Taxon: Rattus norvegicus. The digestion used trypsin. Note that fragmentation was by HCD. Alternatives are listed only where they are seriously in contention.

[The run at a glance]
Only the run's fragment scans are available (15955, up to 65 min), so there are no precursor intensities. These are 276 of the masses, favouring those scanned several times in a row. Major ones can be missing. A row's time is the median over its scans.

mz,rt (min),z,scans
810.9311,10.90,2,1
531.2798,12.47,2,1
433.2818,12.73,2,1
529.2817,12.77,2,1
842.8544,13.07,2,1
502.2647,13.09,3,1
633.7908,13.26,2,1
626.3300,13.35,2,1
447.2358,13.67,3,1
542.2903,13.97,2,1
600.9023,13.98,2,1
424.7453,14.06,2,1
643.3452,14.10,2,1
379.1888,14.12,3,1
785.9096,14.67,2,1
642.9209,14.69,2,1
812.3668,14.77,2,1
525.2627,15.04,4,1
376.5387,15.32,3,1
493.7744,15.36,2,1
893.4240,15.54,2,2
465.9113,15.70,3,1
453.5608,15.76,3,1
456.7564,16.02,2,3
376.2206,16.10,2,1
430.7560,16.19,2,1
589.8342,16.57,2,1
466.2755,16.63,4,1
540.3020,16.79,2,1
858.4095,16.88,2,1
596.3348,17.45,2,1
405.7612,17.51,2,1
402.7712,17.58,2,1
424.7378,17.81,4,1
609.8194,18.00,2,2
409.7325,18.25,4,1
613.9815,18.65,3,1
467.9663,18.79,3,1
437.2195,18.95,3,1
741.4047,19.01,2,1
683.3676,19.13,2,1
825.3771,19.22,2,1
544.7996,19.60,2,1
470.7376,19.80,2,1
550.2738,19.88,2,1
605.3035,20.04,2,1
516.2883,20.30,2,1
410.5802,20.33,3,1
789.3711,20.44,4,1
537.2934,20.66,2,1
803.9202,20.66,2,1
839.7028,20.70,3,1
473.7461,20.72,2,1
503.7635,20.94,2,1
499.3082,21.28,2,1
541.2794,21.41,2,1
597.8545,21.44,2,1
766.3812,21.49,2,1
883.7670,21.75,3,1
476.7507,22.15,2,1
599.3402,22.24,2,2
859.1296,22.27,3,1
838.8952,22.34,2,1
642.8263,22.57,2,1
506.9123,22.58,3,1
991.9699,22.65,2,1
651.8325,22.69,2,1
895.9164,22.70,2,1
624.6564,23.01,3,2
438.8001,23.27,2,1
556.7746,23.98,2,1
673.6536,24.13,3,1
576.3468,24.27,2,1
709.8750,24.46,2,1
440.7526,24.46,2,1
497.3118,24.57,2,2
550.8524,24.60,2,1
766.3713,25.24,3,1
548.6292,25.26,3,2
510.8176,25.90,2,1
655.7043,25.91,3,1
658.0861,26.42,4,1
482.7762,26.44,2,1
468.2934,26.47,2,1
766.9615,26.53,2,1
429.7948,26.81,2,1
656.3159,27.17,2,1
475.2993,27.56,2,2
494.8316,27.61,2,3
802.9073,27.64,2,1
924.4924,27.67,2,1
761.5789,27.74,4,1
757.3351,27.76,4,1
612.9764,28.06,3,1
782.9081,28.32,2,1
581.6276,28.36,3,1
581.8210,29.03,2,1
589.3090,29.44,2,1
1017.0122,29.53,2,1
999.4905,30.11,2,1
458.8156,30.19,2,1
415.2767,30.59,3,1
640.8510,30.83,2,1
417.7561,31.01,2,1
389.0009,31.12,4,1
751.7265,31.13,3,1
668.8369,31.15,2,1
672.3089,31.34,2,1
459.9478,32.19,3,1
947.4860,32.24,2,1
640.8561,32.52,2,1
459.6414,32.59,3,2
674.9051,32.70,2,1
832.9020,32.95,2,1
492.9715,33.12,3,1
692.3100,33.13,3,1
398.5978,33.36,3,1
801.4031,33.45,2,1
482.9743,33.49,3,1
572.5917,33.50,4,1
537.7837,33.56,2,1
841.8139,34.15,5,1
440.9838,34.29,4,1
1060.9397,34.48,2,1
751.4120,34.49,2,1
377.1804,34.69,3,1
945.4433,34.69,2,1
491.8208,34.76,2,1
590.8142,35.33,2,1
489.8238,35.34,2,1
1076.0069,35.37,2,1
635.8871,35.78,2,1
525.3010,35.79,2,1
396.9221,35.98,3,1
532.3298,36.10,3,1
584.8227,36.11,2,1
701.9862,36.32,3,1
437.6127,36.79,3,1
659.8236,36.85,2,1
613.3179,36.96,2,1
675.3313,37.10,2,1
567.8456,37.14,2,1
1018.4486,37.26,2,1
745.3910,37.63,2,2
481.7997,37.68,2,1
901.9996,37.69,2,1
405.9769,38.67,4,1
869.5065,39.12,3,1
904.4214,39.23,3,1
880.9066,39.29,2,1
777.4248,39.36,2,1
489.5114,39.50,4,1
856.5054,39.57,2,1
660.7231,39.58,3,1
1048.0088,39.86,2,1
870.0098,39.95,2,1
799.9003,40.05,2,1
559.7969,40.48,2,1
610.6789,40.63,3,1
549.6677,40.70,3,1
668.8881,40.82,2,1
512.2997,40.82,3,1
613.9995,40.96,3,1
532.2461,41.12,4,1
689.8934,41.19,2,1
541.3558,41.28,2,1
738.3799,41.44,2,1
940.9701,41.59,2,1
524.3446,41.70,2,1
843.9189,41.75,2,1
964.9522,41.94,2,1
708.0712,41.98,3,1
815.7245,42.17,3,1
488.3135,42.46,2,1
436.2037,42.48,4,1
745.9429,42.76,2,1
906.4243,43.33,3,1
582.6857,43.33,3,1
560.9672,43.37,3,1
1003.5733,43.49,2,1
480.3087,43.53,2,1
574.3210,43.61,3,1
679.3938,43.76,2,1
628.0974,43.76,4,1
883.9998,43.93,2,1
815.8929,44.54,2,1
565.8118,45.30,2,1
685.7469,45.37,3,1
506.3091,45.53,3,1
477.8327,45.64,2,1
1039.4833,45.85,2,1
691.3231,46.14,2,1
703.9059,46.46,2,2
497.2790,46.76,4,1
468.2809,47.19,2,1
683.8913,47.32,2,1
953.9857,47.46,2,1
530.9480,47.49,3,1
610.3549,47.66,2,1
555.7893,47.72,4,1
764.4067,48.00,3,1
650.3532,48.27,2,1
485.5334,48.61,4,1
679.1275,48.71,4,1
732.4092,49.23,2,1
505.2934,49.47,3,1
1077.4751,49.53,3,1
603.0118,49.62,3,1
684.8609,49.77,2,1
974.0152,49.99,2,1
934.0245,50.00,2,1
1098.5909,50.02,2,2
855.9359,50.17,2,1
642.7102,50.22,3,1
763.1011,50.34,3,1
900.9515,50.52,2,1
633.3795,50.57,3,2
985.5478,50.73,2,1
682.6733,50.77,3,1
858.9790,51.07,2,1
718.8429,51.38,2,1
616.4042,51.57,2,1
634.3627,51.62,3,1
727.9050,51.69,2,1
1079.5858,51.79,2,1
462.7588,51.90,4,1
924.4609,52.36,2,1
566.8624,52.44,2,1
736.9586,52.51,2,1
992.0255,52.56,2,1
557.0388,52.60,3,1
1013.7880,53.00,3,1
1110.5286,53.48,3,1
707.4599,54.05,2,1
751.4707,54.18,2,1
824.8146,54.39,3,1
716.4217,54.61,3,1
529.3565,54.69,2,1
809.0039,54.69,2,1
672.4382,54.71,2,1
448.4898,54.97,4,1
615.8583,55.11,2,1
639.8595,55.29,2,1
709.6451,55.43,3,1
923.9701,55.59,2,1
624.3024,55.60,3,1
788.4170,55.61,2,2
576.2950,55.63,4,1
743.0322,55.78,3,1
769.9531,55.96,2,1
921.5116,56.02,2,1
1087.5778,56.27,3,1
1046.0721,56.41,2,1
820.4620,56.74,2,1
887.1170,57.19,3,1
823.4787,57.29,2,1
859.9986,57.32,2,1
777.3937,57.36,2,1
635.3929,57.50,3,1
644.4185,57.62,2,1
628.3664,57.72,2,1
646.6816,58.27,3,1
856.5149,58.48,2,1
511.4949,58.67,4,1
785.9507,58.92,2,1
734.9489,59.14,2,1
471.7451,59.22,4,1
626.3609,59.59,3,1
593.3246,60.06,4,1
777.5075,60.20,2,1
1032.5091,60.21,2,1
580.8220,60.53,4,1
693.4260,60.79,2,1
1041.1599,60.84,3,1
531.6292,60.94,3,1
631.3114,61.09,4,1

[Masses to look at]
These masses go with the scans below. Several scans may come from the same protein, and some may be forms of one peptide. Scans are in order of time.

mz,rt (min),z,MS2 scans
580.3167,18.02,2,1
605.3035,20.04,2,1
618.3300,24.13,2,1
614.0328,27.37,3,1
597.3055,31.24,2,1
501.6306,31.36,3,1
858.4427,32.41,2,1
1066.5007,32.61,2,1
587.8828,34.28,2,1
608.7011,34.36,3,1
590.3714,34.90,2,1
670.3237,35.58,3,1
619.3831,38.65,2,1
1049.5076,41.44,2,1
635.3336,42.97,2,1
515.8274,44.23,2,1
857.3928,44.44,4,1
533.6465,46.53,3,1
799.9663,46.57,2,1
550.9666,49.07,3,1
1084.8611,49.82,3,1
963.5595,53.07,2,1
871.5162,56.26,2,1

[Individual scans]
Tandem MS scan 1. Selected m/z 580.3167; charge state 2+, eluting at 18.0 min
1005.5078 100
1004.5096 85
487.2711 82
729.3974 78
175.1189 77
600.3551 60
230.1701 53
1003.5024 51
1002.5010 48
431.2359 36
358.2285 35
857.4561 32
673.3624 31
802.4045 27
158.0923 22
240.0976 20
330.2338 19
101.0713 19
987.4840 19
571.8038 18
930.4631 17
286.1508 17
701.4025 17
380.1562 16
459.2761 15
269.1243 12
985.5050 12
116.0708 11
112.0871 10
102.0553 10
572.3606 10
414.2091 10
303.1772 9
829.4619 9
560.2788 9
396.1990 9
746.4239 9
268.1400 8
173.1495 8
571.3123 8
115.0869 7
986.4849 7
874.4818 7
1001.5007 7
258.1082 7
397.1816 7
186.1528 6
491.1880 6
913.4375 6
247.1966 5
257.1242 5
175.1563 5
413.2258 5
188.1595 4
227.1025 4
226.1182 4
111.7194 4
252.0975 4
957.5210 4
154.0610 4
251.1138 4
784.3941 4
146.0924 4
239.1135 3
Identified fragments: {"y1 +R": 175.1189, "y2 +Q": 303.1772, "y3 +Q": 431.2359, "y4 +E": 560.2788, "y5 +L": 673.3624, "y6 +E": 802.4045, "b1 +[+229.1629]-Q": 358.2285, "b2 +E": 487.2711, "b3 +L": 600.3551, "b4 +E": 729.3974, "b5 +Q": 857.4561, "y1-NH3": 158.0923, "y2-NH3": 286.1508, "y3-H2O": 413.2258, "y3-NH3": 414.2091, "y6-H2O": 784.3941, "a1": 330.2338, "a2": 459.2761, "a3": 572.3606, "a4": 701.4025, "a5": 829.4619, "p-H2O++": 571.3123, "p-NH3++": 571.8038, "int. EQ-H2O": 240.0976, "int. QQ": 257.1242, "int. EQ": 258.1082, "Imm-Q": 101.0713, "Imm-E": 102.0553, "Imm-R-NH3": 112.0871, "whole tag": 230.1701}
Proposed peptide: [+229.1629]-QELEQQR
How sure: confident, 99%
Other candidates: nothing close
Protein: Switching B-cell complex subunit SWAP70 (Swap70, D3ZRE7)

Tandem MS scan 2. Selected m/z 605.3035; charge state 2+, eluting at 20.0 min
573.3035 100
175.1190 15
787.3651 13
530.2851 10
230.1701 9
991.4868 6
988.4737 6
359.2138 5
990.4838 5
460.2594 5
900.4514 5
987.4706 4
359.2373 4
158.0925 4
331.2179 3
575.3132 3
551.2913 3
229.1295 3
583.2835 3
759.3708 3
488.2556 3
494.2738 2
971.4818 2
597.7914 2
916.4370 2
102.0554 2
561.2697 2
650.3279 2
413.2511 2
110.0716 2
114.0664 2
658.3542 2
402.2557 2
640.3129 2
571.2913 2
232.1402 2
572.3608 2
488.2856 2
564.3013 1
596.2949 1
Identified fragments: {"y1 +R": 175.1190, "y3 +LA": 359.2373, "y4 +E": 488.2856, "y5 +S": 575.3132, "b1 +[+229.1629]-E": 359.2138, "b2 +E": 488.2556, "y1-NH3": 158.0925, "y2-NH3": 229.1295, "y6-CH4SO": 658.3542, "b3-CH4SO": 571.2913, "b5-CH4SO": 787.3651, "b6-CH4SO": 900.4514, "a1": 331.2179, "a2": 460.2594, "p-CH4SO++": 573.3035, "p-H2O++": 596.2949, "Imm-E": 102.0554, "whole tag": 230.1701}
Proposed peptide: [+229.1629]-EEM[+15.9949]SELAR
How sure: confident, 99%
Other candidates: nothing close
Protein: Unconventional myosin-XVIIIa (Myo18a, D3ZFD0)

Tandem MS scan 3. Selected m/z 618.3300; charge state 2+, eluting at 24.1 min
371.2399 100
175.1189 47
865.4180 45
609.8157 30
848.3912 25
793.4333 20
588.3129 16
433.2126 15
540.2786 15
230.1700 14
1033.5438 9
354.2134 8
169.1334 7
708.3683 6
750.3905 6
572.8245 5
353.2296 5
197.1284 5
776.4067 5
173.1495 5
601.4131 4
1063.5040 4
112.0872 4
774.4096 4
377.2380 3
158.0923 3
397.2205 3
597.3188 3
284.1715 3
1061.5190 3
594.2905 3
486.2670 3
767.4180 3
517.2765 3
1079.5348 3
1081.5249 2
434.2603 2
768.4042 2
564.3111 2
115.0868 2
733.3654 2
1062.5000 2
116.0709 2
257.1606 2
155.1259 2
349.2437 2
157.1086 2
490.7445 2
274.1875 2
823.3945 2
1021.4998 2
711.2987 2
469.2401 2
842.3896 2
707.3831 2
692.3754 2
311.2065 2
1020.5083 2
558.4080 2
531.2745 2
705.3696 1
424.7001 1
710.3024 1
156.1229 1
Identified fragments: {"y1 +R": 175.1189, "y2 +V": 274.1875, "y3 +P": 371.2399, "y4 +D": 486.2670, "b1 +[+229.1629]-F": 377.2380, "b2 +G": 434.2603, "b3 +C[+57.0215]": 594.2905, "b4 +R": 750.3905, "b5 +D": 865.4180, "b5++": 433.2126, "b7++ +PV": 531.2745, "y1-H2O": 157.1086, "y1-NH3": 158.0923, "y2-NH3": 257.1606, "y3-H2O": 353.2296, "y3-NH3": 354.2134, "y4-NH3": 469.2401, "y7-NH3": 842.3896, "b4-NH3": 733.3654, "b5-NH3": 848.3912, "b5-NH3++": 424.7001, "a1": 349.2437, "p-NH3++": 609.8157, "int. PV-CO": 169.1334, "int. PV": 197.1284, "Imm-R-NH3": 112.0872, "whole tag": 230.1700}
Proposed peptide: [+229.1629]-FGC[+57.0215]RDPVR
How sure: confident, 99%
Other candidates: nothing close
Protein: Glycogen phosphorylase, brain form (Pygb, P53534) (or a close relative)

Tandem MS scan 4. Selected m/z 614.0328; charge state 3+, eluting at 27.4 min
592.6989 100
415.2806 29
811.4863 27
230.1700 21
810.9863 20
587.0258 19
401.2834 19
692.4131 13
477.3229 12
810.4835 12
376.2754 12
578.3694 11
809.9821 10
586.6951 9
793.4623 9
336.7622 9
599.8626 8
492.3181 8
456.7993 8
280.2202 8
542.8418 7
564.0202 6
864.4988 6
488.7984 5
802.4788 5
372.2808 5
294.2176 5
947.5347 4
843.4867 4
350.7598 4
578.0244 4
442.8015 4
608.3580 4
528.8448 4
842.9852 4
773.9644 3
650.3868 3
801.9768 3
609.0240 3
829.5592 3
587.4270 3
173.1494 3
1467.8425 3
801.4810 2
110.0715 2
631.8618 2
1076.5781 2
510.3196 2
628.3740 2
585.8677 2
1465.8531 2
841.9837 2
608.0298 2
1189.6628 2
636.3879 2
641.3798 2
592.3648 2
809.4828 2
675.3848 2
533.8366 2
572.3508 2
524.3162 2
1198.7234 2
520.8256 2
Identified fragments: {"y1 +K[+229.1629]": 376.2754, "y2 +T": 477.3229, "y3 +T": 578.3694, "y4 +N": 692.4131, "y5 +T": 793.4623, "y6 +A": 864.4988, "b1 +[+229.1629]-K[+229.1629]": 587.4270, "b1++": 294.2176, "b2++ +L": 350.7598, "b3 +E": 829.5592, "b3++": 415.2806, "b4++ +M[+15.9949]": 488.7984, "b5++ +A": 524.3162, "b7++ +TN": 631.8618, "y4-NH3": 675.3848, "y7-CH4SO": 947.5347, "y8-CH4SO": 1076.5781, "y9-CH4SO": 1189.6628, "b7-CH4SO": 1198.7234, "p-CH4SO+++": 592.6989, "p-H2O+++": 608.0298, "p-NH3+++": 608.3580, "whole tag": 230.1700}
Proposed peptide: [+229.1629]-K[+229.1629]LEM[+15.9949]ATNTTK[+229.1629]
How sure: confident, 99%
Other candidates: nothing close
Protein: Switching B-cell complex subunit SWAP70 (Swap70, D3ZRE7)

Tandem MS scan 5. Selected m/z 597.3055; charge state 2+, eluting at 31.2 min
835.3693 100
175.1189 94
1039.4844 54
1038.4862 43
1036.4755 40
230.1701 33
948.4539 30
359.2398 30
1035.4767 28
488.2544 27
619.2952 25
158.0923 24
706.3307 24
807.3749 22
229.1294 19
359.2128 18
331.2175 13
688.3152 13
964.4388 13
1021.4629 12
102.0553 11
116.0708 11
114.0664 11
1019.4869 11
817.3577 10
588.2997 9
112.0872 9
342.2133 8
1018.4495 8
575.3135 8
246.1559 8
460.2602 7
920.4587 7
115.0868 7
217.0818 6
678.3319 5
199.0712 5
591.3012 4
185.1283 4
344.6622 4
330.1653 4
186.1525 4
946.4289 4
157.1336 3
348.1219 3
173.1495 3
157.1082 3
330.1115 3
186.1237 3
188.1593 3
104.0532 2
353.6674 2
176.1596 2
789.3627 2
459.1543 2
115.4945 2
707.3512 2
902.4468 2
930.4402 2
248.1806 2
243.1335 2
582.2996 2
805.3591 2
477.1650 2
Relative to scan 2, this peptide measures about 16.00 Da lighter. Recurring here: scan 2's b1, b2, y1, y3 and y5.
Identified fragments: {"y1 +R": 175.1189, "y2 +A": 246.1559, "y3 +L": 359.2398, "y5 +SE": 575.3135, "b1 +[+229.1629]-E": 359.2128, "b2 +E": 488.2544, "b3 +M": 619.2952, "b4 +S": 706.3307, "b5 +E": 835.3693, "b6 +L": 948.4539, "b7 +A": 1019.4869, "y1-H2O": 157.1082, "y1-NH3": 158.0923, "y2-NH3": 229.1294, "y3-NH3": 342.2133, "b4-H2O": 688.3152, "b5-H2O": 817.3577, "b6-H2O": 930.4402, "a1": 331.2175, "a2": 460.2602, "a3": 591.3012, "a4": 678.3319, "a5": 807.3749, "a6": 920.4587, "p-H2O++": 588.2997, "int. LA-CO": 157.1336, "int. LA": 185.1283, "int. SE-H2O": 199.0712, "int. SE": 217.0818, "int. EL": 243.1335, "int. EMS-H2O": 330.1115, "int. SEL": 330.1653, "int. EMS": 348.1219, "int. EMSE": 477.1650, "Imm-E": 102.0553, "Imm-M": 104.0532, "Imm-R-NH3": 112.0872, "whole tag": 230.1701}
Proposed peptide: [+229.1629]-EEMSELAR
How sure: confident, 99%
Other candidates: nothing close
Protein: Unconventional myosin-XVIIIa (Myo18a, D3ZFD0)

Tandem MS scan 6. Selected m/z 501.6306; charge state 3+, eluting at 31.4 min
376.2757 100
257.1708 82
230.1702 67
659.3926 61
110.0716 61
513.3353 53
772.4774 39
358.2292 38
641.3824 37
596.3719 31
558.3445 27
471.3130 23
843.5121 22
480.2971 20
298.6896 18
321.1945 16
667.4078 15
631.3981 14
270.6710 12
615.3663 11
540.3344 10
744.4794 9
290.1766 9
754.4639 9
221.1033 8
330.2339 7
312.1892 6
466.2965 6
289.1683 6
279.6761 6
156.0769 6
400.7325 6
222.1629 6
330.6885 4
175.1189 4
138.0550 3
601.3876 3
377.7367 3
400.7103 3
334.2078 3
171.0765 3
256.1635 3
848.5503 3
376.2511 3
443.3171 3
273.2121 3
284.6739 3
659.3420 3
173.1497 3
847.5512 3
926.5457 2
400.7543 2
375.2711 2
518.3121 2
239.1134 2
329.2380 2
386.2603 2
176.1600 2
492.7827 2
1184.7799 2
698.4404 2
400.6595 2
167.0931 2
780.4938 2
Identified fragments: {"y1 +K[+229.1629]": 376.2757, "y2 +H": 513.3353, "y2++": 257.1708, "y3++ +M[+15.9949]": 330.6885, "b1 +[+229.1629]-Q": 358.2292, "b2 +I": 471.3130, "b3 +S": 558.3445, "b4 +T": 659.3926, "b5 +L": 772.4774, "b6 +A": 843.5121, "y3-CH4SO": 596.3719, "y3-CH4SO++": 298.6896, "y4-CH4SO": 667.4078, "y5-CH4SO": 780.4938, "b3-H2O": 540.3344, "b4-H2O": 641.3824, "b5-H2O": 754.4639, "b7-CH4SO": 926.5457, "a1": 330.2339, "a2": 443.3171, "a4": 631.3981, "a5": 744.4794, "p-CH4SO+++": 480.2971, "Imm-H": 110.0716, "whole tag": 230.1702}
Proposed peptide: [+229.1629]-QISTLAM[+15.9949]HK[+229.1629]
How sure: confident, 99%
Other candidates: nothing close
Protein: Zinc finger protein 143 (Znf143, Q5XIU2)

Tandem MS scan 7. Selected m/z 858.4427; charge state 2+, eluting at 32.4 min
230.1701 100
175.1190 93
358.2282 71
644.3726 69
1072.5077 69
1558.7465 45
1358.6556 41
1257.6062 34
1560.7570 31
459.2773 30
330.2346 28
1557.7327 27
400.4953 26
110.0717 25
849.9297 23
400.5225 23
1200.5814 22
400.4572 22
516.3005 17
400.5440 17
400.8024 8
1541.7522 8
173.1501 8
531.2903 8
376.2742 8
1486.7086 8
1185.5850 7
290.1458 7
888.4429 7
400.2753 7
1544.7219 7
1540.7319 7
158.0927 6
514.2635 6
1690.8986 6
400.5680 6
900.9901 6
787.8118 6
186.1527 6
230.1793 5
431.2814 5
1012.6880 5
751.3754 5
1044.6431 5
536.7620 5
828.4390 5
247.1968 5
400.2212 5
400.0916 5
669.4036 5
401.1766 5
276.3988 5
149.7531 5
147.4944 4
Identified fragments: {"y1 +R": 175.1190, "y2 +D": 290.1458, "y4 +LQ": 531.2903, "y5 +I": 644.3726, "y7 +ED": 888.4429, "y10 +PSQ": 1200.5814, "y11 +G": 1257.6062, "y12 +T": 1358.6556, "b1 +[+229.1629]-Q": 358.2282, "b2 +T": 459.2773, "b3 +G": 516.3005, "b6 +PSQ": 828.4390, "b8 +ED": 1072.5077, "b9 +I": 1185.5850, "b12 +LQD": 1541.7522, "y1-NH3": 158.0927, "y3-NH3": 401.1766, "y4-NH3": 514.2635, "a1": 330.2346, "a2": 431.2814, "p-NH3++": 849.9297, "whole tag": 230.1701}
Proposed peptide: [+229.1629]-QTGPSQEDILQDR
How sure: confident, 99%
Other candidates: nothing close
Protein: 5-azacytidine-induced protein 2 (Azi2, Q4KMA0)

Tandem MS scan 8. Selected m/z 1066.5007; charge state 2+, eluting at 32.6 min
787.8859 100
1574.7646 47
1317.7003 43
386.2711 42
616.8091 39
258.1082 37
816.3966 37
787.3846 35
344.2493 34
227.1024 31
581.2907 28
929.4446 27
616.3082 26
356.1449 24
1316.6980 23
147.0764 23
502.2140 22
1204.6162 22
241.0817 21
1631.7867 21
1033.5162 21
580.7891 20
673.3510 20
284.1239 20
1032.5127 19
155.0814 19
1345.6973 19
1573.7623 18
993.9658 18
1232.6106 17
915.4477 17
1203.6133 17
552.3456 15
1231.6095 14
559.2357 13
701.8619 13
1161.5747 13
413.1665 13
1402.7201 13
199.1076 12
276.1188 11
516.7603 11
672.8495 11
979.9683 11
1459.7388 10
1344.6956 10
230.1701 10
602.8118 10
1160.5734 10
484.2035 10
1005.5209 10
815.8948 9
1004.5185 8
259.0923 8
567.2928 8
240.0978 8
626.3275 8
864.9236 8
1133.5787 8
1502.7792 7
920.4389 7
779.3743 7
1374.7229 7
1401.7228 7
Identified fragments: {"y1 +Q": 147.0764, "y2 +E": 276.1188, "y4 +PE": 502.2140, "y5 +G": 559.2357, "b1 +[+229.1629]-R": 386.2711, "b6": 1032.5127, "b7 +Q": 1160.5734, "b8 +A": 1231.6095, "b8++": 616.3082, "b9 +L": 1344.6956, "b9++": 672.8495, "b10 +G": 1401.7228, "b12 +GD": 1573.7623, "b12++": 787.3846, "b13++ +G": 815.8948, "y2-H2O": 258.1082, "y2-NH3": 259.0923, "y4-H2O": 484.2035, "b3-NH3": 626.3275, "a6": 1004.5185, "a8": 1203.6133, "a9": 1316.6980, "int. GPE": 284.1239, "int. PEE": 356.1449, "int. GPEE": 413.1665, "whole tag": 230.1701, "b8++ 13C": 616.8091, "a6 13C": 1005.5209, "b6 13C": 1033.5162, "b7 13C": 1161.5747, "a8 13C": 1204.6162, "b8 13C": 1232.6106}
Proposed peptide: [+229.1629]-RPC[+57.0215]PYEQALGGDGPEEQ
How sure: confident, 99%
Other candidates: nothing close
Protein: Protein unc-93 homolog B1 (Unc93b1, A6HYP4)

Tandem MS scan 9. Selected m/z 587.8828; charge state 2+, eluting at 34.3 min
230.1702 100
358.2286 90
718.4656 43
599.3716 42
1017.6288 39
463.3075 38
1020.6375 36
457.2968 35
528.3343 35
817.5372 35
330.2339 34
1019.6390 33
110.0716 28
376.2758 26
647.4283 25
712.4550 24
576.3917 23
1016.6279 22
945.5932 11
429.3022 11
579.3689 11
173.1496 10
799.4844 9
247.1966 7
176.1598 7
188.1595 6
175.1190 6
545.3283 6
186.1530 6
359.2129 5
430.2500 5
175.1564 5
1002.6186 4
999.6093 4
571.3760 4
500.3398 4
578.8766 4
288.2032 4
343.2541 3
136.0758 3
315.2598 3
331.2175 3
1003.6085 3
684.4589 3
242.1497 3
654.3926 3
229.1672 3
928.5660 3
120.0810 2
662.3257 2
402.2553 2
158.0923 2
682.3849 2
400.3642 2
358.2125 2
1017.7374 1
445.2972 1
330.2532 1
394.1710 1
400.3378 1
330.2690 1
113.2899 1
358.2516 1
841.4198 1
Identified fragments: {"y1 +K[+229.1629]": 376.2758, "y2 +S": 463.3075, "y3 +L": 576.3917, "y4 +A": 647.4283, "y5 +A": 718.4656, "y6 +V": 817.5372, "b1 +[+229.1629]-Q": 358.2286, "b2 +V": 457.2968, "b3 +A": 528.3343, "b4 +A": 599.3716, "b5 +L": 712.4550, "b6 +S": 799.4844, "y2-H2O": 445.2972, "a1": 330.2339, "a2": 429.3022, "a3": 500.3398, "a4": 571.3760, "a5": 684.4589, "p-H2O++": 578.8766, "p-NH3++": 579.3689, "int. VAA": 242.1497, "whole tag": 230.1702}
Proposed peptide: [+229.1629]-QVAALSK[+229.1629]
How sure: confident, 99%
Other candidates: nothing close
Protein: Protein FAM76B (Fam76b, D3Z8B9)

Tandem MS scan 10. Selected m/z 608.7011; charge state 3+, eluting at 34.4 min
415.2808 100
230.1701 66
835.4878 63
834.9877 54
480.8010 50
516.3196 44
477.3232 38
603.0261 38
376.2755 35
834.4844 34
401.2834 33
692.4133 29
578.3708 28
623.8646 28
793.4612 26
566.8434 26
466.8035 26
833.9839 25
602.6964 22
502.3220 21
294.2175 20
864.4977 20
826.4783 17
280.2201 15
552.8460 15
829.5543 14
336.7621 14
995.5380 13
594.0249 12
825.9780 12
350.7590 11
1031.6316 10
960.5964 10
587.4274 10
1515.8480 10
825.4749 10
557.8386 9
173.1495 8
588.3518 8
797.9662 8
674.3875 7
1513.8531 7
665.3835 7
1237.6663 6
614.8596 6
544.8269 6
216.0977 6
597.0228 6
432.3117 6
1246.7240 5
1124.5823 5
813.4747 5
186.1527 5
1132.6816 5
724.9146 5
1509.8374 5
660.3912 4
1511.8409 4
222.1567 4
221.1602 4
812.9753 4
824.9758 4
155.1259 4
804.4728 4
Compared with scan 4, the neutral mass is about 16.00 Da lighter. Recurring here: that scan's b3, b3++, y1, y2, y3, y4, y5 and y6. Shifted by that mass, divided by the ion's charge: scan 4's b4++ to 480.8010, b5++ to 516.3196, b7++ to 623.8646.
Identified fragments: {"y1 +K[+229.1629]": 376.2755, "y2 +T": 477.3232, "y3 +T": 578.3708, "y4 +N": 692.4133, "y5 +T": 793.4612, "y6 +A": 864.4977, "y7 +M": 995.5380, "y8 +E": 1124.5823, "y9 +L": 1237.6663, "b1 +[+229.1629]-K[+229.1629]": 587.4274, "b1++": 294.2175, "b2++ +L": 350.7590, "b3 +E": 829.5543, "b3++": 415.2808, "b4 +M": 960.5964, "b4++": 480.8010, "b5 +A": 1031.6316, "b5++": 516.3196, "b6 +T": 1132.6816, "b6++": 566.8434, "b7 +N": 1246.7240, "b7++": 623.8646, "b8++ +T": 674.3875, "b9++ +T": 724.9146, "b6-H2O++": 557.8386, "b7-H2O++": 614.8596, "b8-H2O++": 665.3835, "p-H2O+++": 602.6964, "p-NH3+++": 603.0261, "int. TN": 216.0977, "whole tag": 230.1701}
Proposed peptide: [+229.1629]-K[+229.1629]LEMATNTTK[+229.1629]
How sure: confident, 99%
Other candidates: nothing close
Protein: Switching B-cell complex subunit SWAP70 (Swap70, D3ZRE7)

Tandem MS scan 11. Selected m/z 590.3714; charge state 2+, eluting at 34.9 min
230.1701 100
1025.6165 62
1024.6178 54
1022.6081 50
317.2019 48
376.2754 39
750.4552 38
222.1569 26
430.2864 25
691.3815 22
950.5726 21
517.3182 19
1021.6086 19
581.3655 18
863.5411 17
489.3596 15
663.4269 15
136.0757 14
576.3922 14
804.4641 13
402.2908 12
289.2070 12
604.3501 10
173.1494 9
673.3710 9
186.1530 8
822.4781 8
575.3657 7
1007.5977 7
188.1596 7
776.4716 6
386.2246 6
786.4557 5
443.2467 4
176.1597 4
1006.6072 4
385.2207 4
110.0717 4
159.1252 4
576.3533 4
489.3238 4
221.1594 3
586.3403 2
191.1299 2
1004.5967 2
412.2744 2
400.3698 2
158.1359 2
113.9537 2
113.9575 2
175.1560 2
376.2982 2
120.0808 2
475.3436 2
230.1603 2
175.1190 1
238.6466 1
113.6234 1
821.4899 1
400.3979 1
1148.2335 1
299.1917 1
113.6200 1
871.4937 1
Identified fragments: {"y1 +K[+229.1629]": 376.2754, "y2 +L": 489.3596, "y3 +S": 576.3922, "y4 +S": 663.4269, "y5 +S": 750.4552, "y6 +L": 863.5411, "b1 +[+229.1629]-S": 317.2019, "b2 +L": 430.2864, "b3 +S": 517.3182, "b4 +S": 604.3501, "b5 +S": 691.3815, "b6 +L": 804.4641, "b2-H2O": 412.2744, "b4-H2O": 586.3403, "b5-H2O": 673.3710, "b6-H2O": 786.4557, "a1": 289.2070, "a2": 402.2908, "a3": 489.3238, "a4": 576.3533, "a6": 776.4716, "p-H2O++": 581.3655, "whole tag": 230.1701}
Proposed peptide: [+229.1629]-SLSSSLK[+229.1629]
How sure: likely, 80%
Other candidates: [+229.1629]-SISSSLK[+229.1629] - unlikely, 20%
These differ only by I and L, which have the same mass.
Protein: Inhibitor of Bruton tyrosine kinase (Ibtk, A0A8I5ZUJ7)

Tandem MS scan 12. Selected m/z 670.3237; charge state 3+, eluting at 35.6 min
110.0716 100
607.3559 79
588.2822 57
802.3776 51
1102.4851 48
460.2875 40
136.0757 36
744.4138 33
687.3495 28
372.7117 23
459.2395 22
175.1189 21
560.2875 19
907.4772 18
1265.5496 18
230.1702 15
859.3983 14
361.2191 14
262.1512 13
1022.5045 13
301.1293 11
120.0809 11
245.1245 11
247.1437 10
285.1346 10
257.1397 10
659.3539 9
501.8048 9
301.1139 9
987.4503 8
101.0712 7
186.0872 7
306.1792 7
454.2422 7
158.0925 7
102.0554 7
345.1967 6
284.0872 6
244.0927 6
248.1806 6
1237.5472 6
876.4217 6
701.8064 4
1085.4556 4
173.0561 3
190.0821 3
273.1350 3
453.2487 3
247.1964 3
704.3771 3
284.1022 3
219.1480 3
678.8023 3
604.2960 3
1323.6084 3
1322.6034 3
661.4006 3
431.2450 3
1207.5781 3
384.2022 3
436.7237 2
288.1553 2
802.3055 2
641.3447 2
Identified fragments: {"y1 +R": 175.1189, "y2 +S": 262.1512, "y3 +V": 361.2191, "y4 +V": 460.2875, "y5 +F": 607.3559, "y6 +H": 744.4138, "y6++": 372.7117, "y7 +Y": 907.4772, "y7++": 454.2422, "y8 +D": 1022.5045, "y10 +GQ": 1207.5781, "y10++": 604.2960, "y11 +D": 1322.6034, "b1 +[+229.1629]-D": 345.1967, "b2 +N": 459.2395, "b3 +E": 588.2822, "b4 +V": 687.3495, "b5 +D": 802.3776, "b6 +G": 859.3983, "b7 +Q": 987.4503, "b8 +D": 1102.4851, "b9 +Y": 1265.5496, "b10++ +H": 701.8064, "y1-NH3": 158.0925, "y2-NH3": 245.1245, "b8-NH3": 1085.4556, "a2": 431.2450, "a3": 560.2875, "a4": 659.3539, "a9": 1237.5472, "int. DG": 173.0561, "int. GQ": 186.0872, "int. FV-CO": 219.1480, "int. NE": 244.0927, "int. FV": 247.1437, "int. HF-CO": 257.1397, "int. YH-CO": 273.1350, "int. HF": 285.1346, "int. DGQ": 301.1139, "int. YH": 301.1293, "int. HFV": 384.2022, "Imm-Q": 101.0712, "Imm-E": 102.0554, "Imm-H": 110.0716, "Imm-F": 120.0809, "Imm-Y": 136.0757, "whole tag": 230.1702, "y11 13C": 1323.6084}
Proposed peptide: [+229.1629]-DNEVDGQDYHFVVSR
How sure: confident, 99%
Other candidates: nothing close
Protein: Disks large homolog 3 (Dlg3, Q62936)

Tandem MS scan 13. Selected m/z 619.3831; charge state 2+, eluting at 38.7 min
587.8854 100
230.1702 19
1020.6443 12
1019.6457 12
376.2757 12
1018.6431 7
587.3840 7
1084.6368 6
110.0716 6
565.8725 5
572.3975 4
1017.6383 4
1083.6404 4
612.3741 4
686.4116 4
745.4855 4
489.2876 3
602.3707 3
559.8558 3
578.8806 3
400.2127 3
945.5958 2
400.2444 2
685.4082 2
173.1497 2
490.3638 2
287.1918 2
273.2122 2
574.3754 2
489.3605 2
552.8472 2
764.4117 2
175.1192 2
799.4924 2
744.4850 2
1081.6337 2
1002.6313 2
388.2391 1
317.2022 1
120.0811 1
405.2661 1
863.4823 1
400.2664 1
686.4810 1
Identified fragments: {"y1 +K[+229.1629]": 376.2757, "y2 +I": 489.3605, "b1 +[+229.1629]-G": 287.1918, "b2 +T": 388.2391, "b3 +T": 489.2876, "b4 +L": 602.3707, "y3-CH4SO": 572.3975, "b5-CH4SO": 685.4082, "a4": 574.3754, "p-CH4SO++": 587.3840, "whole tag": 230.1702}
Proposed peptide: [+229.1629]-GTTLM[+15.9949]IK[+229.1629]
How sure: probable, 90%
Other candidates: nothing close
Protein: Trafficking protein particle complex subunit 5 (Trappc5, B0BNE3)

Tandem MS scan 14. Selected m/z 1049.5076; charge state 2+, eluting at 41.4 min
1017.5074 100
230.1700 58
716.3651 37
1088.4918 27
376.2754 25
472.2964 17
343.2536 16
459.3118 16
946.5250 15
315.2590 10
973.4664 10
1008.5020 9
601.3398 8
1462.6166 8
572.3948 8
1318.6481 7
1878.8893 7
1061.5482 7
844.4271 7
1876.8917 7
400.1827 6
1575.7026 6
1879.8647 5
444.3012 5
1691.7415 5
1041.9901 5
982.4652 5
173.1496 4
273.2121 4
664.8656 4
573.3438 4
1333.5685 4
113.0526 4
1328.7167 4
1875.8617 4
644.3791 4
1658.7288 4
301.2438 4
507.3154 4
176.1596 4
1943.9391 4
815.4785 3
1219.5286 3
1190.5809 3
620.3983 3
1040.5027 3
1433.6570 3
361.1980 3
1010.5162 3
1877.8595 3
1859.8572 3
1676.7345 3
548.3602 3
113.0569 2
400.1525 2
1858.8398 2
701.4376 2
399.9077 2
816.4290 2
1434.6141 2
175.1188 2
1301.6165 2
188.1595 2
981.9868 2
Identified fragments: {"y1 +K[+229.1629]": 376.2754, "y6": 1010.5162, "b1 +[+229.1629]-L": 343.2536, "b2 +E": 472.2964, "b3 +E": 601.3398, "b4 +D": 716.3651, "b5 +Q": 844.4271, "b6 +E": 973.4664, "b7 +D": 1088.4918, "b8 +M": 1219.5286, "b9 +N": 1333.5685, "b10 +E": 1462.6166, "b11 +L": 1575.7026, "y2-CH4SO": 459.3118, "y3-CH4SO": 572.3948, "y4-CH4SO": 701.4376, "y5-CH4SO": 815.4785, "y6-CH4SO": 946.5250, "y7-CH4SO": 1061.5482, "y9-CH4SO": 1318.6481, "b12-CH4SO": 1658.7288, "a1": 315.2590, "a2": 444.3012, "a3": 573.3438, "a5": 816.4290, "a10": 1434.6141, "p-CH4SO++": 1017.5074, "p-H2O++": 1040.5027, "whole tag": 230.1700}
Proposed peptide: [+229.1629]-LEEDQEDMNELM[+15.9949]K[+229.1629]
How sure: probable, 95%
Other candidates: nothing close
Protein: Unconventional myosin-XVIIIa (Myo18a, D3ZFD0)

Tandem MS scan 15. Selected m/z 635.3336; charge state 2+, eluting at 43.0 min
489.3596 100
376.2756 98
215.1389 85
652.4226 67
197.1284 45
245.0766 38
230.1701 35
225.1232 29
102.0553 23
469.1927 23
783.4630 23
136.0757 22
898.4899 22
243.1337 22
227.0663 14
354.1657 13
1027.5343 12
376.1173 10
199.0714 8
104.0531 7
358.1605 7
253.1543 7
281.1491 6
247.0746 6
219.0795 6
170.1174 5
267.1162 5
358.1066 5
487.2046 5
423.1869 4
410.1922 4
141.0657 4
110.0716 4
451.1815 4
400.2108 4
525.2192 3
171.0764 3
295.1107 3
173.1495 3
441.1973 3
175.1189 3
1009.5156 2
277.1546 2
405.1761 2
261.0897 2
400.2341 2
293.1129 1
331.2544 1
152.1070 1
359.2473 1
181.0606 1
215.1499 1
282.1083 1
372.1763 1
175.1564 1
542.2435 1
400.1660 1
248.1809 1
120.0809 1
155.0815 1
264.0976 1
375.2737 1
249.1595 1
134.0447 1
Identified fragments: {"y1 +K[+229.1629]": 376.2756, "y2 +L": 489.3596, "y3 +Y": 652.4226, "y4 +M": 783.4630, "y5 +D": 898.4899, "y6 +E": 1027.5343, "b2 +EL": 243.1337, "b3 +E": 372.1763, "b4 +D": 487.2046, "y1-NH3": 359.2473, "y6-H2O": 1009.5156, "b2-H2O": 225.1232, "b3-H2O": 354.1657, "b4-H2O": 469.1927, "a1": 102.0553, "a2": 215.1389, "int. DM-CO": 219.0795, "int. ED-H2O": 227.0663, "int. ED": 245.0766, "int. DM": 247.0746, "int. YL-CO": 249.1595, "int. MY-CO": 267.1162, "int. YL": 277.1546, "int. MY": 295.1107, "int. EDM-H2O": 358.1066, "int. LED": 358.1605, "int. EDM": 376.1173, "Imm-M": 104.0531, "Imm-Y": 136.0757, "whole tag": 230.1701}
Proposed peptide: ELEDMYLK[+229.1629]
How sure: confident, 99%
Other candidates: nothing close
Protein: Switching B-cell complex subunit SWAP70 (Swap70, D3ZRE7)

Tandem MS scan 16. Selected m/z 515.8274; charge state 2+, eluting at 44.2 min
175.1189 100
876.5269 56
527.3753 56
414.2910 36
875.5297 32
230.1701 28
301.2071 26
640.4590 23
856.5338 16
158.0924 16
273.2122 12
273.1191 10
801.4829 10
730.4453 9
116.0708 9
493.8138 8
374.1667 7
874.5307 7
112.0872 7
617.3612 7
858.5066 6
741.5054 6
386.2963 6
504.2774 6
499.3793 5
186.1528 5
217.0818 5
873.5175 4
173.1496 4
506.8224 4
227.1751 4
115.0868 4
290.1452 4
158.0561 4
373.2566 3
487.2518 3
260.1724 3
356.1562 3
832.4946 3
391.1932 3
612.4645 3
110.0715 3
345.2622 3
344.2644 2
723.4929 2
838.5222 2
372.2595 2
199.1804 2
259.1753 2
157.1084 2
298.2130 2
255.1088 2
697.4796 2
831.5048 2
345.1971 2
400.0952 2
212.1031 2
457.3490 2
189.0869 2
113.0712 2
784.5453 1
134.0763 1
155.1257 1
Identified fragments: {"y1 +R": 175.1189, "y2 +D": 290.1452, "y3 +T": 391.1932, "y4 +L": 504.2774, "y5 +L": 617.3612, "y6 +L": 730.4453, "b1 +[+229.1629]-A": 301.2071, "b2 +L": 414.2910, "b3 +L": 527.3753, "b4 +L": 640.4590, "b5 +T": 741.5054, "b6 +D": 856.5338, "y1-H2O": 157.1084, "y1-NH3": 158.0924, "y2-NH3": 273.1191, "y3-NH3": 374.1667, "y4-NH3": 487.2518, "b5-H2O": 723.4929, "b6-H2O": 838.5222, "a1": 273.2122, "a2": 386.2963, "a3": 499.3793, "a4": 612.4645, "p-H2O++": 506.8224, "int. TD-CO": 189.0869, "int. LL-CO": 199.1804, "int. TD": 217.0818, "int. LL": 227.1751, "Imm-R-NH3": 112.0872, "whole tag": 230.1701}
Proposed peptide: [+229.1629]-ALLLTDR
How sure: confident, 99%
Other candidates: nothing close
Protein: Myosin IG (Myo1g, A0A0G2K6E3)

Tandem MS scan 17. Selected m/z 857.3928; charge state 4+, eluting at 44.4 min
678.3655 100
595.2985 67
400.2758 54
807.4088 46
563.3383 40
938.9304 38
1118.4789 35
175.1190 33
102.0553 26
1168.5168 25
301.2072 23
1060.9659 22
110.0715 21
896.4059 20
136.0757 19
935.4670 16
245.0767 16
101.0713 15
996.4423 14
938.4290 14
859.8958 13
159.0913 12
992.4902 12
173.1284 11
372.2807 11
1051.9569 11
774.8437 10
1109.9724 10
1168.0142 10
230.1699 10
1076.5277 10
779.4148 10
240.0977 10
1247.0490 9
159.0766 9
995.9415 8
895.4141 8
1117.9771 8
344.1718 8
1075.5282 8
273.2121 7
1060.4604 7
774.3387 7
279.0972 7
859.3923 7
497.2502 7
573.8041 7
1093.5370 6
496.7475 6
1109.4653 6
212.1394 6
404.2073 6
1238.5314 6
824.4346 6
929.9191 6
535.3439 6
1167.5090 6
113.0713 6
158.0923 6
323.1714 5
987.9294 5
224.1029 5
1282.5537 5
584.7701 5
Identified fragments: {"y1 +R": 175.1190, "y4 +AYW": 595.2985, "y6 +WD": 896.4059, "y9 +DRD": 1282.5537, "y11++ +HQ": 774.3387, "y13++ +GL": 859.3923, "y15++ +SA": 938.4290, "y16++ +D": 995.9415, "y17++ +E": 1060.4604, "y18++ +D": 1117.9771, "y19++ +V": 1167.5090, "b1 +[+229.1629]-A": 301.2072, "b2 +V": 400.2758, "b3 +Y": 563.3383, "b4 +D": 678.3655, "b5 +E": 807.4088, "b6 +Q": 935.4670, "b7 +G": 992.4902, "b8 +T": 1093.5370, "y1-NH3": 158.0923, "y2-NH3": 344.1718, "y15-NH3++": 929.9191, "y17-NH3++": 1051.9569, "y18-NH3++": 1109.4653, "b8-H2O": 1075.5282, "a1": 273.2121, "a2": 372.2807, "a3": 535.3439, "a5": 779.4148, "int. GT": 159.0766, "int. DE": 245.0767, "int. YD": 279.0972, "Imm-Q": 101.0713, "Imm-E": 102.0553, "Imm-H": 110.0715, "Imm-Y": 136.0757, "Imm-W": 159.0913, "whole tag": 230.1699, "y11++ 13C": 774.8437, "y13++ 13C": 859.8958, "y16++ 13C": 996.4423, "b8-H2O 13C": 1076.5277, "y18-NH3++ 13C": 1109.9724, "y19++ 13C": 1168.0142, "y19++ 13C2": 1168.5168}
Proposed peptide: [+229.1629]-AVYDEQGTVDEDSAGLHQDRDWDAYWR
How sure: confident, 99%
Other candidates: nothing close
Protein: DnaJ heat shock protein family (Hsp40) member C9 (Dnajc9, A0ABK0KXH0)

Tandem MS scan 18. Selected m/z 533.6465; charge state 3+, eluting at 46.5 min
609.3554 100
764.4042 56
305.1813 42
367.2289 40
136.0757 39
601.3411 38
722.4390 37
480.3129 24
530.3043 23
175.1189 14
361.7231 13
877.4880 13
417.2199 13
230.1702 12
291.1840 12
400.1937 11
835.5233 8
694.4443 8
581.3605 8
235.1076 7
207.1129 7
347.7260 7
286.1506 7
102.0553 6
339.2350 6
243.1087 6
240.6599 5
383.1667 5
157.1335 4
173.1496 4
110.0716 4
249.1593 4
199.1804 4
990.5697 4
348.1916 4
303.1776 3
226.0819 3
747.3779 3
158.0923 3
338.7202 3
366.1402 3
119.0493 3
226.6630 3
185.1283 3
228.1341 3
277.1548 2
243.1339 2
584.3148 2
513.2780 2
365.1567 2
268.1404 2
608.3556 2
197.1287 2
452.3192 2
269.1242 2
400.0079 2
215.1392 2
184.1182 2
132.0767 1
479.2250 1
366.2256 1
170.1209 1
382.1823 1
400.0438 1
Identified fragments: {"y1 +R": 175.1189, "y2 +Q": 303.1776, "y3 +N": 417.2199, "y4 +I": 530.3043, "y5 +A": 601.3411, "y6 +Y": 764.4042, "y7 +I": 877.4880, "y8 +I": 990.5697, "b1 +[+229.1629]-H": 367.2289, "b1++": 184.1182, "b2 +L": 480.3129, "b2++": 240.6599, "b3 +E": 609.3554, "b3++": 305.1813, "b4 +I": 722.4390, "b4++": 361.7231, "b5 +I": 835.5233, "y1-NH3": 158.0923, "y2-NH3": 286.1506, "y3-NH3": 400.1937, "y4-NH3": 513.2780, "y5-NH3": 584.3148, "y6-NH3": 747.3779, "a1": 339.2350, "a2": 452.3192, "a3": 581.3605, "a4": 694.4443, "int. AI-CO": 157.1335, "int. AI": 185.1283, "int. YA-CO": 207.1129, "int. LE-CO": 215.1392, "int. IN": 228.1341, "int. YA": 235.1076, "int. NQ": 243.1087, "int. LE": 243.1339, "int. IY-CO": 249.1593, "int. IY": 277.1548, "int. IYA": 348.1916, "Imm-E": 102.0553, "Imm-H": 110.0716, "Imm-Y": 136.0757, "whole tag": 230.1702}
Proposed peptide: [+229.1629]-HLEIIYAINQR
How sure: confident, 99%
Other candidates: nothing close
Protein: Glycogen phosphorylase, brain form (Pygb, P53534)

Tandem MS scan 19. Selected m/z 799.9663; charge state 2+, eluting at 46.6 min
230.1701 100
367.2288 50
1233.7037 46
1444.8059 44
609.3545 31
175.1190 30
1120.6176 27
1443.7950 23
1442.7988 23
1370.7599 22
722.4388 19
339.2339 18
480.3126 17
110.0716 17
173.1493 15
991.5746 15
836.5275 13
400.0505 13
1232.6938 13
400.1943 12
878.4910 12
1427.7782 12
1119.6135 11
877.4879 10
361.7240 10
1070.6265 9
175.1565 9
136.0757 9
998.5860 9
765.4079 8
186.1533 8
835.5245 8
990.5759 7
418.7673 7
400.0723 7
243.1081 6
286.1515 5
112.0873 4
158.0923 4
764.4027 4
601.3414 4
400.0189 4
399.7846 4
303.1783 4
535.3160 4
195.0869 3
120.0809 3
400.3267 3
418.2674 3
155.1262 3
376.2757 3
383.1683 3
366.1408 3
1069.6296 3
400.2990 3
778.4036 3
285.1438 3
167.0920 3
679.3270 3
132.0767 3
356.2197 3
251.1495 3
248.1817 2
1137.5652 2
The same neutral mass as scan 18, in a different charge state and at about the same time. The peaks in common include that scan's b4, b5, y1, y2, y5, y6, y7 and y8.
Identified fragments: {"y1 +R": 175.1190, "y2 +Q": 303.1783, "y5 +AIN": 601.3414, "y6 +Y": 764.4027, "y7 +I": 877.4879, "y8 +I": 990.5759, "y9 +E": 1119.6135, "y10 +L": 1232.6938, "b1 +[+229.1629]-H": 367.2288, "b2 +L": 480.3126, "b3 +E": 609.3545, "b4 +I": 722.4388, "b5 +I": 835.5245, "b5++": 418.2674, "b6 +Y": 998.5860, "b7 +A": 1069.6296, "b7++": 535.3160, "y1-NH3": 158.0923, "y2-NH3": 286.1515, "y3-NH3": 400.1943, "a1": 339.2339, "int. LEI": 356.2197, "Imm-H": 110.0716, "Imm-R-NH3": 112.0873, "Imm-Y": 136.0757, "whole tag": 230.1701}
Proposed peptide: [+229.1629]-HLEIIYAINQR
How sure: confident, 99%
Other candidates: nothing close
Protein: Glycogen phosphorylase, brain form (Pygb, P53534)

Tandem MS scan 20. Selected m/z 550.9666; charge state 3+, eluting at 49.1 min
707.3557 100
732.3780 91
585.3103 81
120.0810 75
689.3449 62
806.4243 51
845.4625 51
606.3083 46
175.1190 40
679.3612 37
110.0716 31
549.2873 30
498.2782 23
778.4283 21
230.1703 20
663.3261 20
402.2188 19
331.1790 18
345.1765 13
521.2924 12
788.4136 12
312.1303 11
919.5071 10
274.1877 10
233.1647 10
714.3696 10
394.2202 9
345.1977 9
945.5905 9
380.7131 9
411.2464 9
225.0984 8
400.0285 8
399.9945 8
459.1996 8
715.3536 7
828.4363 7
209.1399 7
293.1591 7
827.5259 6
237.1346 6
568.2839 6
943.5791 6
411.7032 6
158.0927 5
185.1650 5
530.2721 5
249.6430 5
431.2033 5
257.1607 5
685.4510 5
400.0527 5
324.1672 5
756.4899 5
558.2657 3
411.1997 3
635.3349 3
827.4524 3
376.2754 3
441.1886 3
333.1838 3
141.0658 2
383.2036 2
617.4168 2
Identified fragments: {"y1 +R": 175.1190, "y2 +V": 274.1877, "y3 +H": 411.2464, "y4 +S": 498.2782, "y4++": 249.6430, "y5 +S": 585.3103, "y5++": 293.1591, "y6 +F": 732.3780, "y7 +L": 845.4625, "b1 +[+229.1629]-D": 345.1977, "b2 +G": 402.2188, "b3 +F": 549.2873, "b4 +G": 606.3083, "b5 +T": 707.3557, "b6 +V": 806.4243, "b7 +L": 919.5071, "y1-NH3": 158.0927, "y2-NH3": 257.1607, "y3-NH3": 394.2202, "y5-NH3": 568.2839, "y6-H2O": 714.3696, "y6-NH3": 715.3536, "y7-H2O": 827.4524, "y7-NH3": 828.4363, "b6-H2O": 788.4136, "a3": 521.2924, "a5": 679.3612, "a6": 778.4283, "int. HV-CO": 209.1399, "int. SH": 225.0984, "int. HV": 237.1346, "int. SSH": 312.1303, "int. SHV": 324.1672, "int. SSHV": 411.1997, "int. FSSH": 459.1996, "Imm-H": 110.0716, "Imm-F": 120.0810, "whole tag": 230.1703}
Proposed peptide: [+229.1629]-DGFGTVLFSSHVR
How sure: confident, 99%
Other candidates: nothing close
Protein: Myosin IG (Myo1g, A0A0G2K6E3)

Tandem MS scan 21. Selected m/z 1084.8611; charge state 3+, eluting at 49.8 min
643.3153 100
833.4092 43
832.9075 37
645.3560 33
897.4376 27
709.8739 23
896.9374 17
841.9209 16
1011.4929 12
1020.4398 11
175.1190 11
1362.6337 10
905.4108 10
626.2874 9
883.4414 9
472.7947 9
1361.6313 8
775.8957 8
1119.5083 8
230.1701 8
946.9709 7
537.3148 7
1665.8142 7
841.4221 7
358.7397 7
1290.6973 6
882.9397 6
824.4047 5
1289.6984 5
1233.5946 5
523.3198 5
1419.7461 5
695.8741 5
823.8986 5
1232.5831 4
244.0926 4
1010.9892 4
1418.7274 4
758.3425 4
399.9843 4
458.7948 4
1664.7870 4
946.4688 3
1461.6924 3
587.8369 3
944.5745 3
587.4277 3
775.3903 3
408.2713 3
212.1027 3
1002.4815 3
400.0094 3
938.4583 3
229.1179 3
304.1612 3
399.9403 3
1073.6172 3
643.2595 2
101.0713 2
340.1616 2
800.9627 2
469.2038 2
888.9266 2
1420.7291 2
Identified fragments: {"y1 +R": 175.1190, "y2 +E": 304.1612, "y5 +PNQ": 643.3153, "y6 +D": 758.3425, "y7 +F": 905.4108, "y8 +D": 1020.4398, "y9 +V": 1119.5083, "y10 +L": 1232.5831, "y11 +E": 1361.6313, "b1 +[+229.1629]-K[+229.1629]": 587.4277, "b2++ +E": 358.7397, "b3++ +V": 408.2713, "b4 +E": 944.5745, "b4++": 472.7947, "b5 +E": 1073.6172, "b5++": 537.3148, "b6++ +T": 587.8369, "b7 +D": 1289.6984, "b7++": 645.3560, "b8 +E": 1418.7274, "b8++": 709.8739, "b9++ +M": 775.3903, "b10 +D": 1664.7870, "b10++": 832.9075, "b11++ +Q": 896.9374, "b12++ +V": 946.4688, "b13++ +E": 1010.9892, "y5-NH3": 626.2874, "b10-H2O++": 823.8986, "b10-NH3++": 824.4047, "b13-NH3++": 1002.4815, "int. PN": 212.1027, "int. EV": 229.1179, "int. DQ": 244.0926, "int. PNQ": 340.1616, "int. PNQE": 469.2038, "Imm-Q": 101.0713, "whole tag": 230.1701, "b10++ 13C": 833.4092, "b11++ 13C": 897.4376, "b12++ 13C": 946.9709, "y10 13C": 1233.5946, "b7 13C": 1290.6973, "y11 13C": 1362.6337}
Proposed peptide: [+229.1629]-K[+229.1629]EVEETDEMDQVELVDFDPNQER
How sure: confident, 99%
Other candidates: nothing close
Protein: DnaJ homolog subfamily A member 1 (Dnaja1, P63036)

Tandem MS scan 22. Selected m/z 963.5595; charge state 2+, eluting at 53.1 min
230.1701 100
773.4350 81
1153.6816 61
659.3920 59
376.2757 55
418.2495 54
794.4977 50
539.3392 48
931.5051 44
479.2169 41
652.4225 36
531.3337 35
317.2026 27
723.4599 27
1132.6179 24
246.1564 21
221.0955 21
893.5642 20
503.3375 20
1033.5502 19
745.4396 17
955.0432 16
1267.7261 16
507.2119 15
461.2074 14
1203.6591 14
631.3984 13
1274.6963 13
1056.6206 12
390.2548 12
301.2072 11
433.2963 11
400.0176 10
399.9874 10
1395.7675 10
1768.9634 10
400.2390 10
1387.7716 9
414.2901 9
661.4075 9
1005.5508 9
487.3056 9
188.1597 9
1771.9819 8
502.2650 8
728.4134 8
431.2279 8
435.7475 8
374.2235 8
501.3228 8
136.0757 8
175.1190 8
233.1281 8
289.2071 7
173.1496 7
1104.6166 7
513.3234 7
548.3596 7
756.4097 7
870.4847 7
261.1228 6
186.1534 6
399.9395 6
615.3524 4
Identified fragments: {"y1 +K[+229.1629]": 376.2757, "y2 +Y": 539.3392, "y3 +L": 652.4225, "y4 +A": 723.4599, "y5 +A": 794.4977, "y6 +V": 893.5642, "y7 +Y": 1056.6206, "y8 +P": 1153.6816, "y9 +N": 1267.7261, "b1 +[+229.1629]-S": 317.2026, "b2 +T": 418.2495, "b3 +I": 531.3337, "b4 +Q": 659.3920, "b5 +N": 773.4350, "b6 +P": 870.4847, "b7 +Y": 1033.5502, "b8 +V": 1132.6179, "b9 +A": 1203.6591, "b10 +A": 1274.6963, "b11 +L": 1387.7716, "b2-H2O": 400.2390, "b3-H2O": 513.3234, "b5-NH3": 756.4097, "a1": 289.2071, "a2": 390.2548, "a3": 503.3375, "a4": 631.3984, "a5": 745.4396, "a7": 1005.5508, "p-NH3++": 955.0432, "int. PY-CO": 233.1281, "int. PY": 261.1228, "int. PYVA": 431.2279, "int. PYVAA": 502.2650, "int. PYVAAL": 615.3524, "Imm-Y": 136.0757, "whole tag": 230.1701}
Proposed peptide: [+229.1629]-STIQNPYVAALYK[+229.1629]
How sure: confident, 99%
Other candidates: nothing close
Protein: Phospholipid phosphatase 3 (Plpp3, P97544)

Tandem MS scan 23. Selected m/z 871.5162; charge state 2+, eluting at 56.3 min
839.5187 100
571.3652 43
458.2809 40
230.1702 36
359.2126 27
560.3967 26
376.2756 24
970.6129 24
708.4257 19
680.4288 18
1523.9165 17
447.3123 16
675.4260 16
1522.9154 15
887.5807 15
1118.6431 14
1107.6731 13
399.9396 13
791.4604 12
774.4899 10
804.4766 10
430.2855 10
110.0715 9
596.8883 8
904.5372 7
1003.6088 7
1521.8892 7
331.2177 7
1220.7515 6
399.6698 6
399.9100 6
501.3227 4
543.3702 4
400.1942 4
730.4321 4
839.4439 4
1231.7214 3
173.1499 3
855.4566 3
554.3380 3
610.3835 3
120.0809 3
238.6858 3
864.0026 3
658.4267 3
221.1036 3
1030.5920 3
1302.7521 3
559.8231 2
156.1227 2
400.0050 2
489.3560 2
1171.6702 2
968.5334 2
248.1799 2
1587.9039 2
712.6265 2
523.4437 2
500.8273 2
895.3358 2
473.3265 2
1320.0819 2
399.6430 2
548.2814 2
Identified fragments: {"y1 +K[+229.1629]": 376.2756, "y2 +A": 447.3123, "y3 +L": 560.3967, "y4 +D": 675.4260, "y5 +V": 774.4899, "y6 +L": 887.5807, "y8 +HM[+15.9949]": 1171.6702, "b1 +[+229.1629]-E": 359.2126, "b2 +V": 458.2809, "b3 +L": 571.3652, "b4 +H": 708.4257, "b5 +M[+15.9949]": 855.4566, "y7-CH4SO": 970.6129, "y8-CH4SO": 1107.6731, "y9-CH4SO": 1220.7515, "b5-CH4SO": 791.4604, "b7-CH4SO": 1003.6088, "b8-CH4SO": 1118.6431, "b9-CH4SO": 1231.7214, "a1": 331.2177, "a2": 430.2855, "a3": 543.3702, "a4": 680.4288, "p-CH4SO++": 839.5187, "Imm-H": 110.0715, "whole tag": 230.1702}
Proposed peptide: [+229.1629]-EVLHM[+15.9949]LVDLAK[+229.1629]
How sure: confident, 99%
Other candidates: nothing close
Protein: Glucose-6-phosphate isomerase (Gpi, Q6P6V0)

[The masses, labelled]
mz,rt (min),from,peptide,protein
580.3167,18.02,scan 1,[+229.1629]-QELEQQR,Swap70
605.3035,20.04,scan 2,[+229.1629]-EEM[+15.9949]SELAR,Myo18a
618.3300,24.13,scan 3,[+229.1629]-FGC[+57.0215]RDPVR,Pygb (or a close relative)
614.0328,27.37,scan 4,[+229.1629]-K[+229.1629]LEM[+15.9949]ATNTTK[+229.1629],Swap70
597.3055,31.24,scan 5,[+229.1629]-EEMSELAR,Myo18a
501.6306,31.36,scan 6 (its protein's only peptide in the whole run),[+229.1629]-QISTLAM[+15.9949]HK[+229.1629],Znf143 (rests on one peptide)
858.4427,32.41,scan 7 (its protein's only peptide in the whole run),[+229.1629]-QTGPSQEDILQDR,Azi2 (rests on one peptide)
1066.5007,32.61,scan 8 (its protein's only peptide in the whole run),[+229.1629]-RPC[+57.0215]PYEQALGGDGPEEQ,Unc93b1 (rests on one peptide)
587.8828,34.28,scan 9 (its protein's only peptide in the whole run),[+229.1629]-QVAALSK[+229.1629],Fam76b (rests on one peptide)
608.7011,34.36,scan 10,[+229.1629]-K[+229.1629]LEMATNTTK[+229.1629],Swap70
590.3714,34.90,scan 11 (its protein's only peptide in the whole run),[+229.1629]-SLSSSLK[+229.1629] (I or L uncertain),Ibtk (rests on one peptide)
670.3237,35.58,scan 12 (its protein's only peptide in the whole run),[+229.1629]-DNEVDGQDYHFVVSR,Dlg3 (rests on one peptide)
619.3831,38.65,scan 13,[+229.1629]-GTTLM[+15.9949]IK[+229.1629],Trappc5
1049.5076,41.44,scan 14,[+229.1629]-LEEDQEDMNELM[+15.9949]K[+229.1629],Myo18a
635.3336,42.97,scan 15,ELEDMYLK[+229.1629],Swap70
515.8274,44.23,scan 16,[+229.1629]-ALLLTDR,Myo1g
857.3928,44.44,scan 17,[+229.1629]-AVYDEQGTVDEDSAGLHQDRDWDAYWR,Dnajc9
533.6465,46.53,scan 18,[+229.1629]-HLEIIYAINQR,Pygb
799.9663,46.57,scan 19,[+229.1629]-HLEIIYAINQR,Pygb
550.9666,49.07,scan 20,[+229.1629]-DGFGTVLFSSHVR,Myo1g
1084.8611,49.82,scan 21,[+229.1629]-K[+229.1629]EVEETDEMDQVELVDFDPNQER,Dnaja1
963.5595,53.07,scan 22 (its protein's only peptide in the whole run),[+229.1629]-STIQNPYVAALYK[+229.1629],Plpp3 (rests on one peptide)
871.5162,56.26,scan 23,[+229.1629]-EVLHM[+15.9949]LVDLAK[+229.1629],Gpi

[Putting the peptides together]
- Scans 1, 4, 10 and 15: 3 peptides of Switching B-cell complex subunit SWAP70 (Swap70, D3ZRE7). These scans cover residues 457-464, 519-525 and 559-568 of its 621 residues.
- Scans 2, 5 and 14: 2 peptides of Unconventional myosin-XVIIIa (Myo18a, D3ZFD0). These scans cover residues 1738-1750 and 1875-1882 of its 2044 residues.
- Scans 3, 18 and 19: 2 peptides of Glycogen phosphorylase, brain form (Pygb, P53534). These scans cover residues 317-324 and 400-410 of its 838 residues. 1 of the peptides could also come from a close relative.
- Scans 16 and 20: 2 peptides of Myosin IG (Myo1g, A0A0G2K6E3). These scans cover residues 864-876 and 888-894 of its 1018 residues.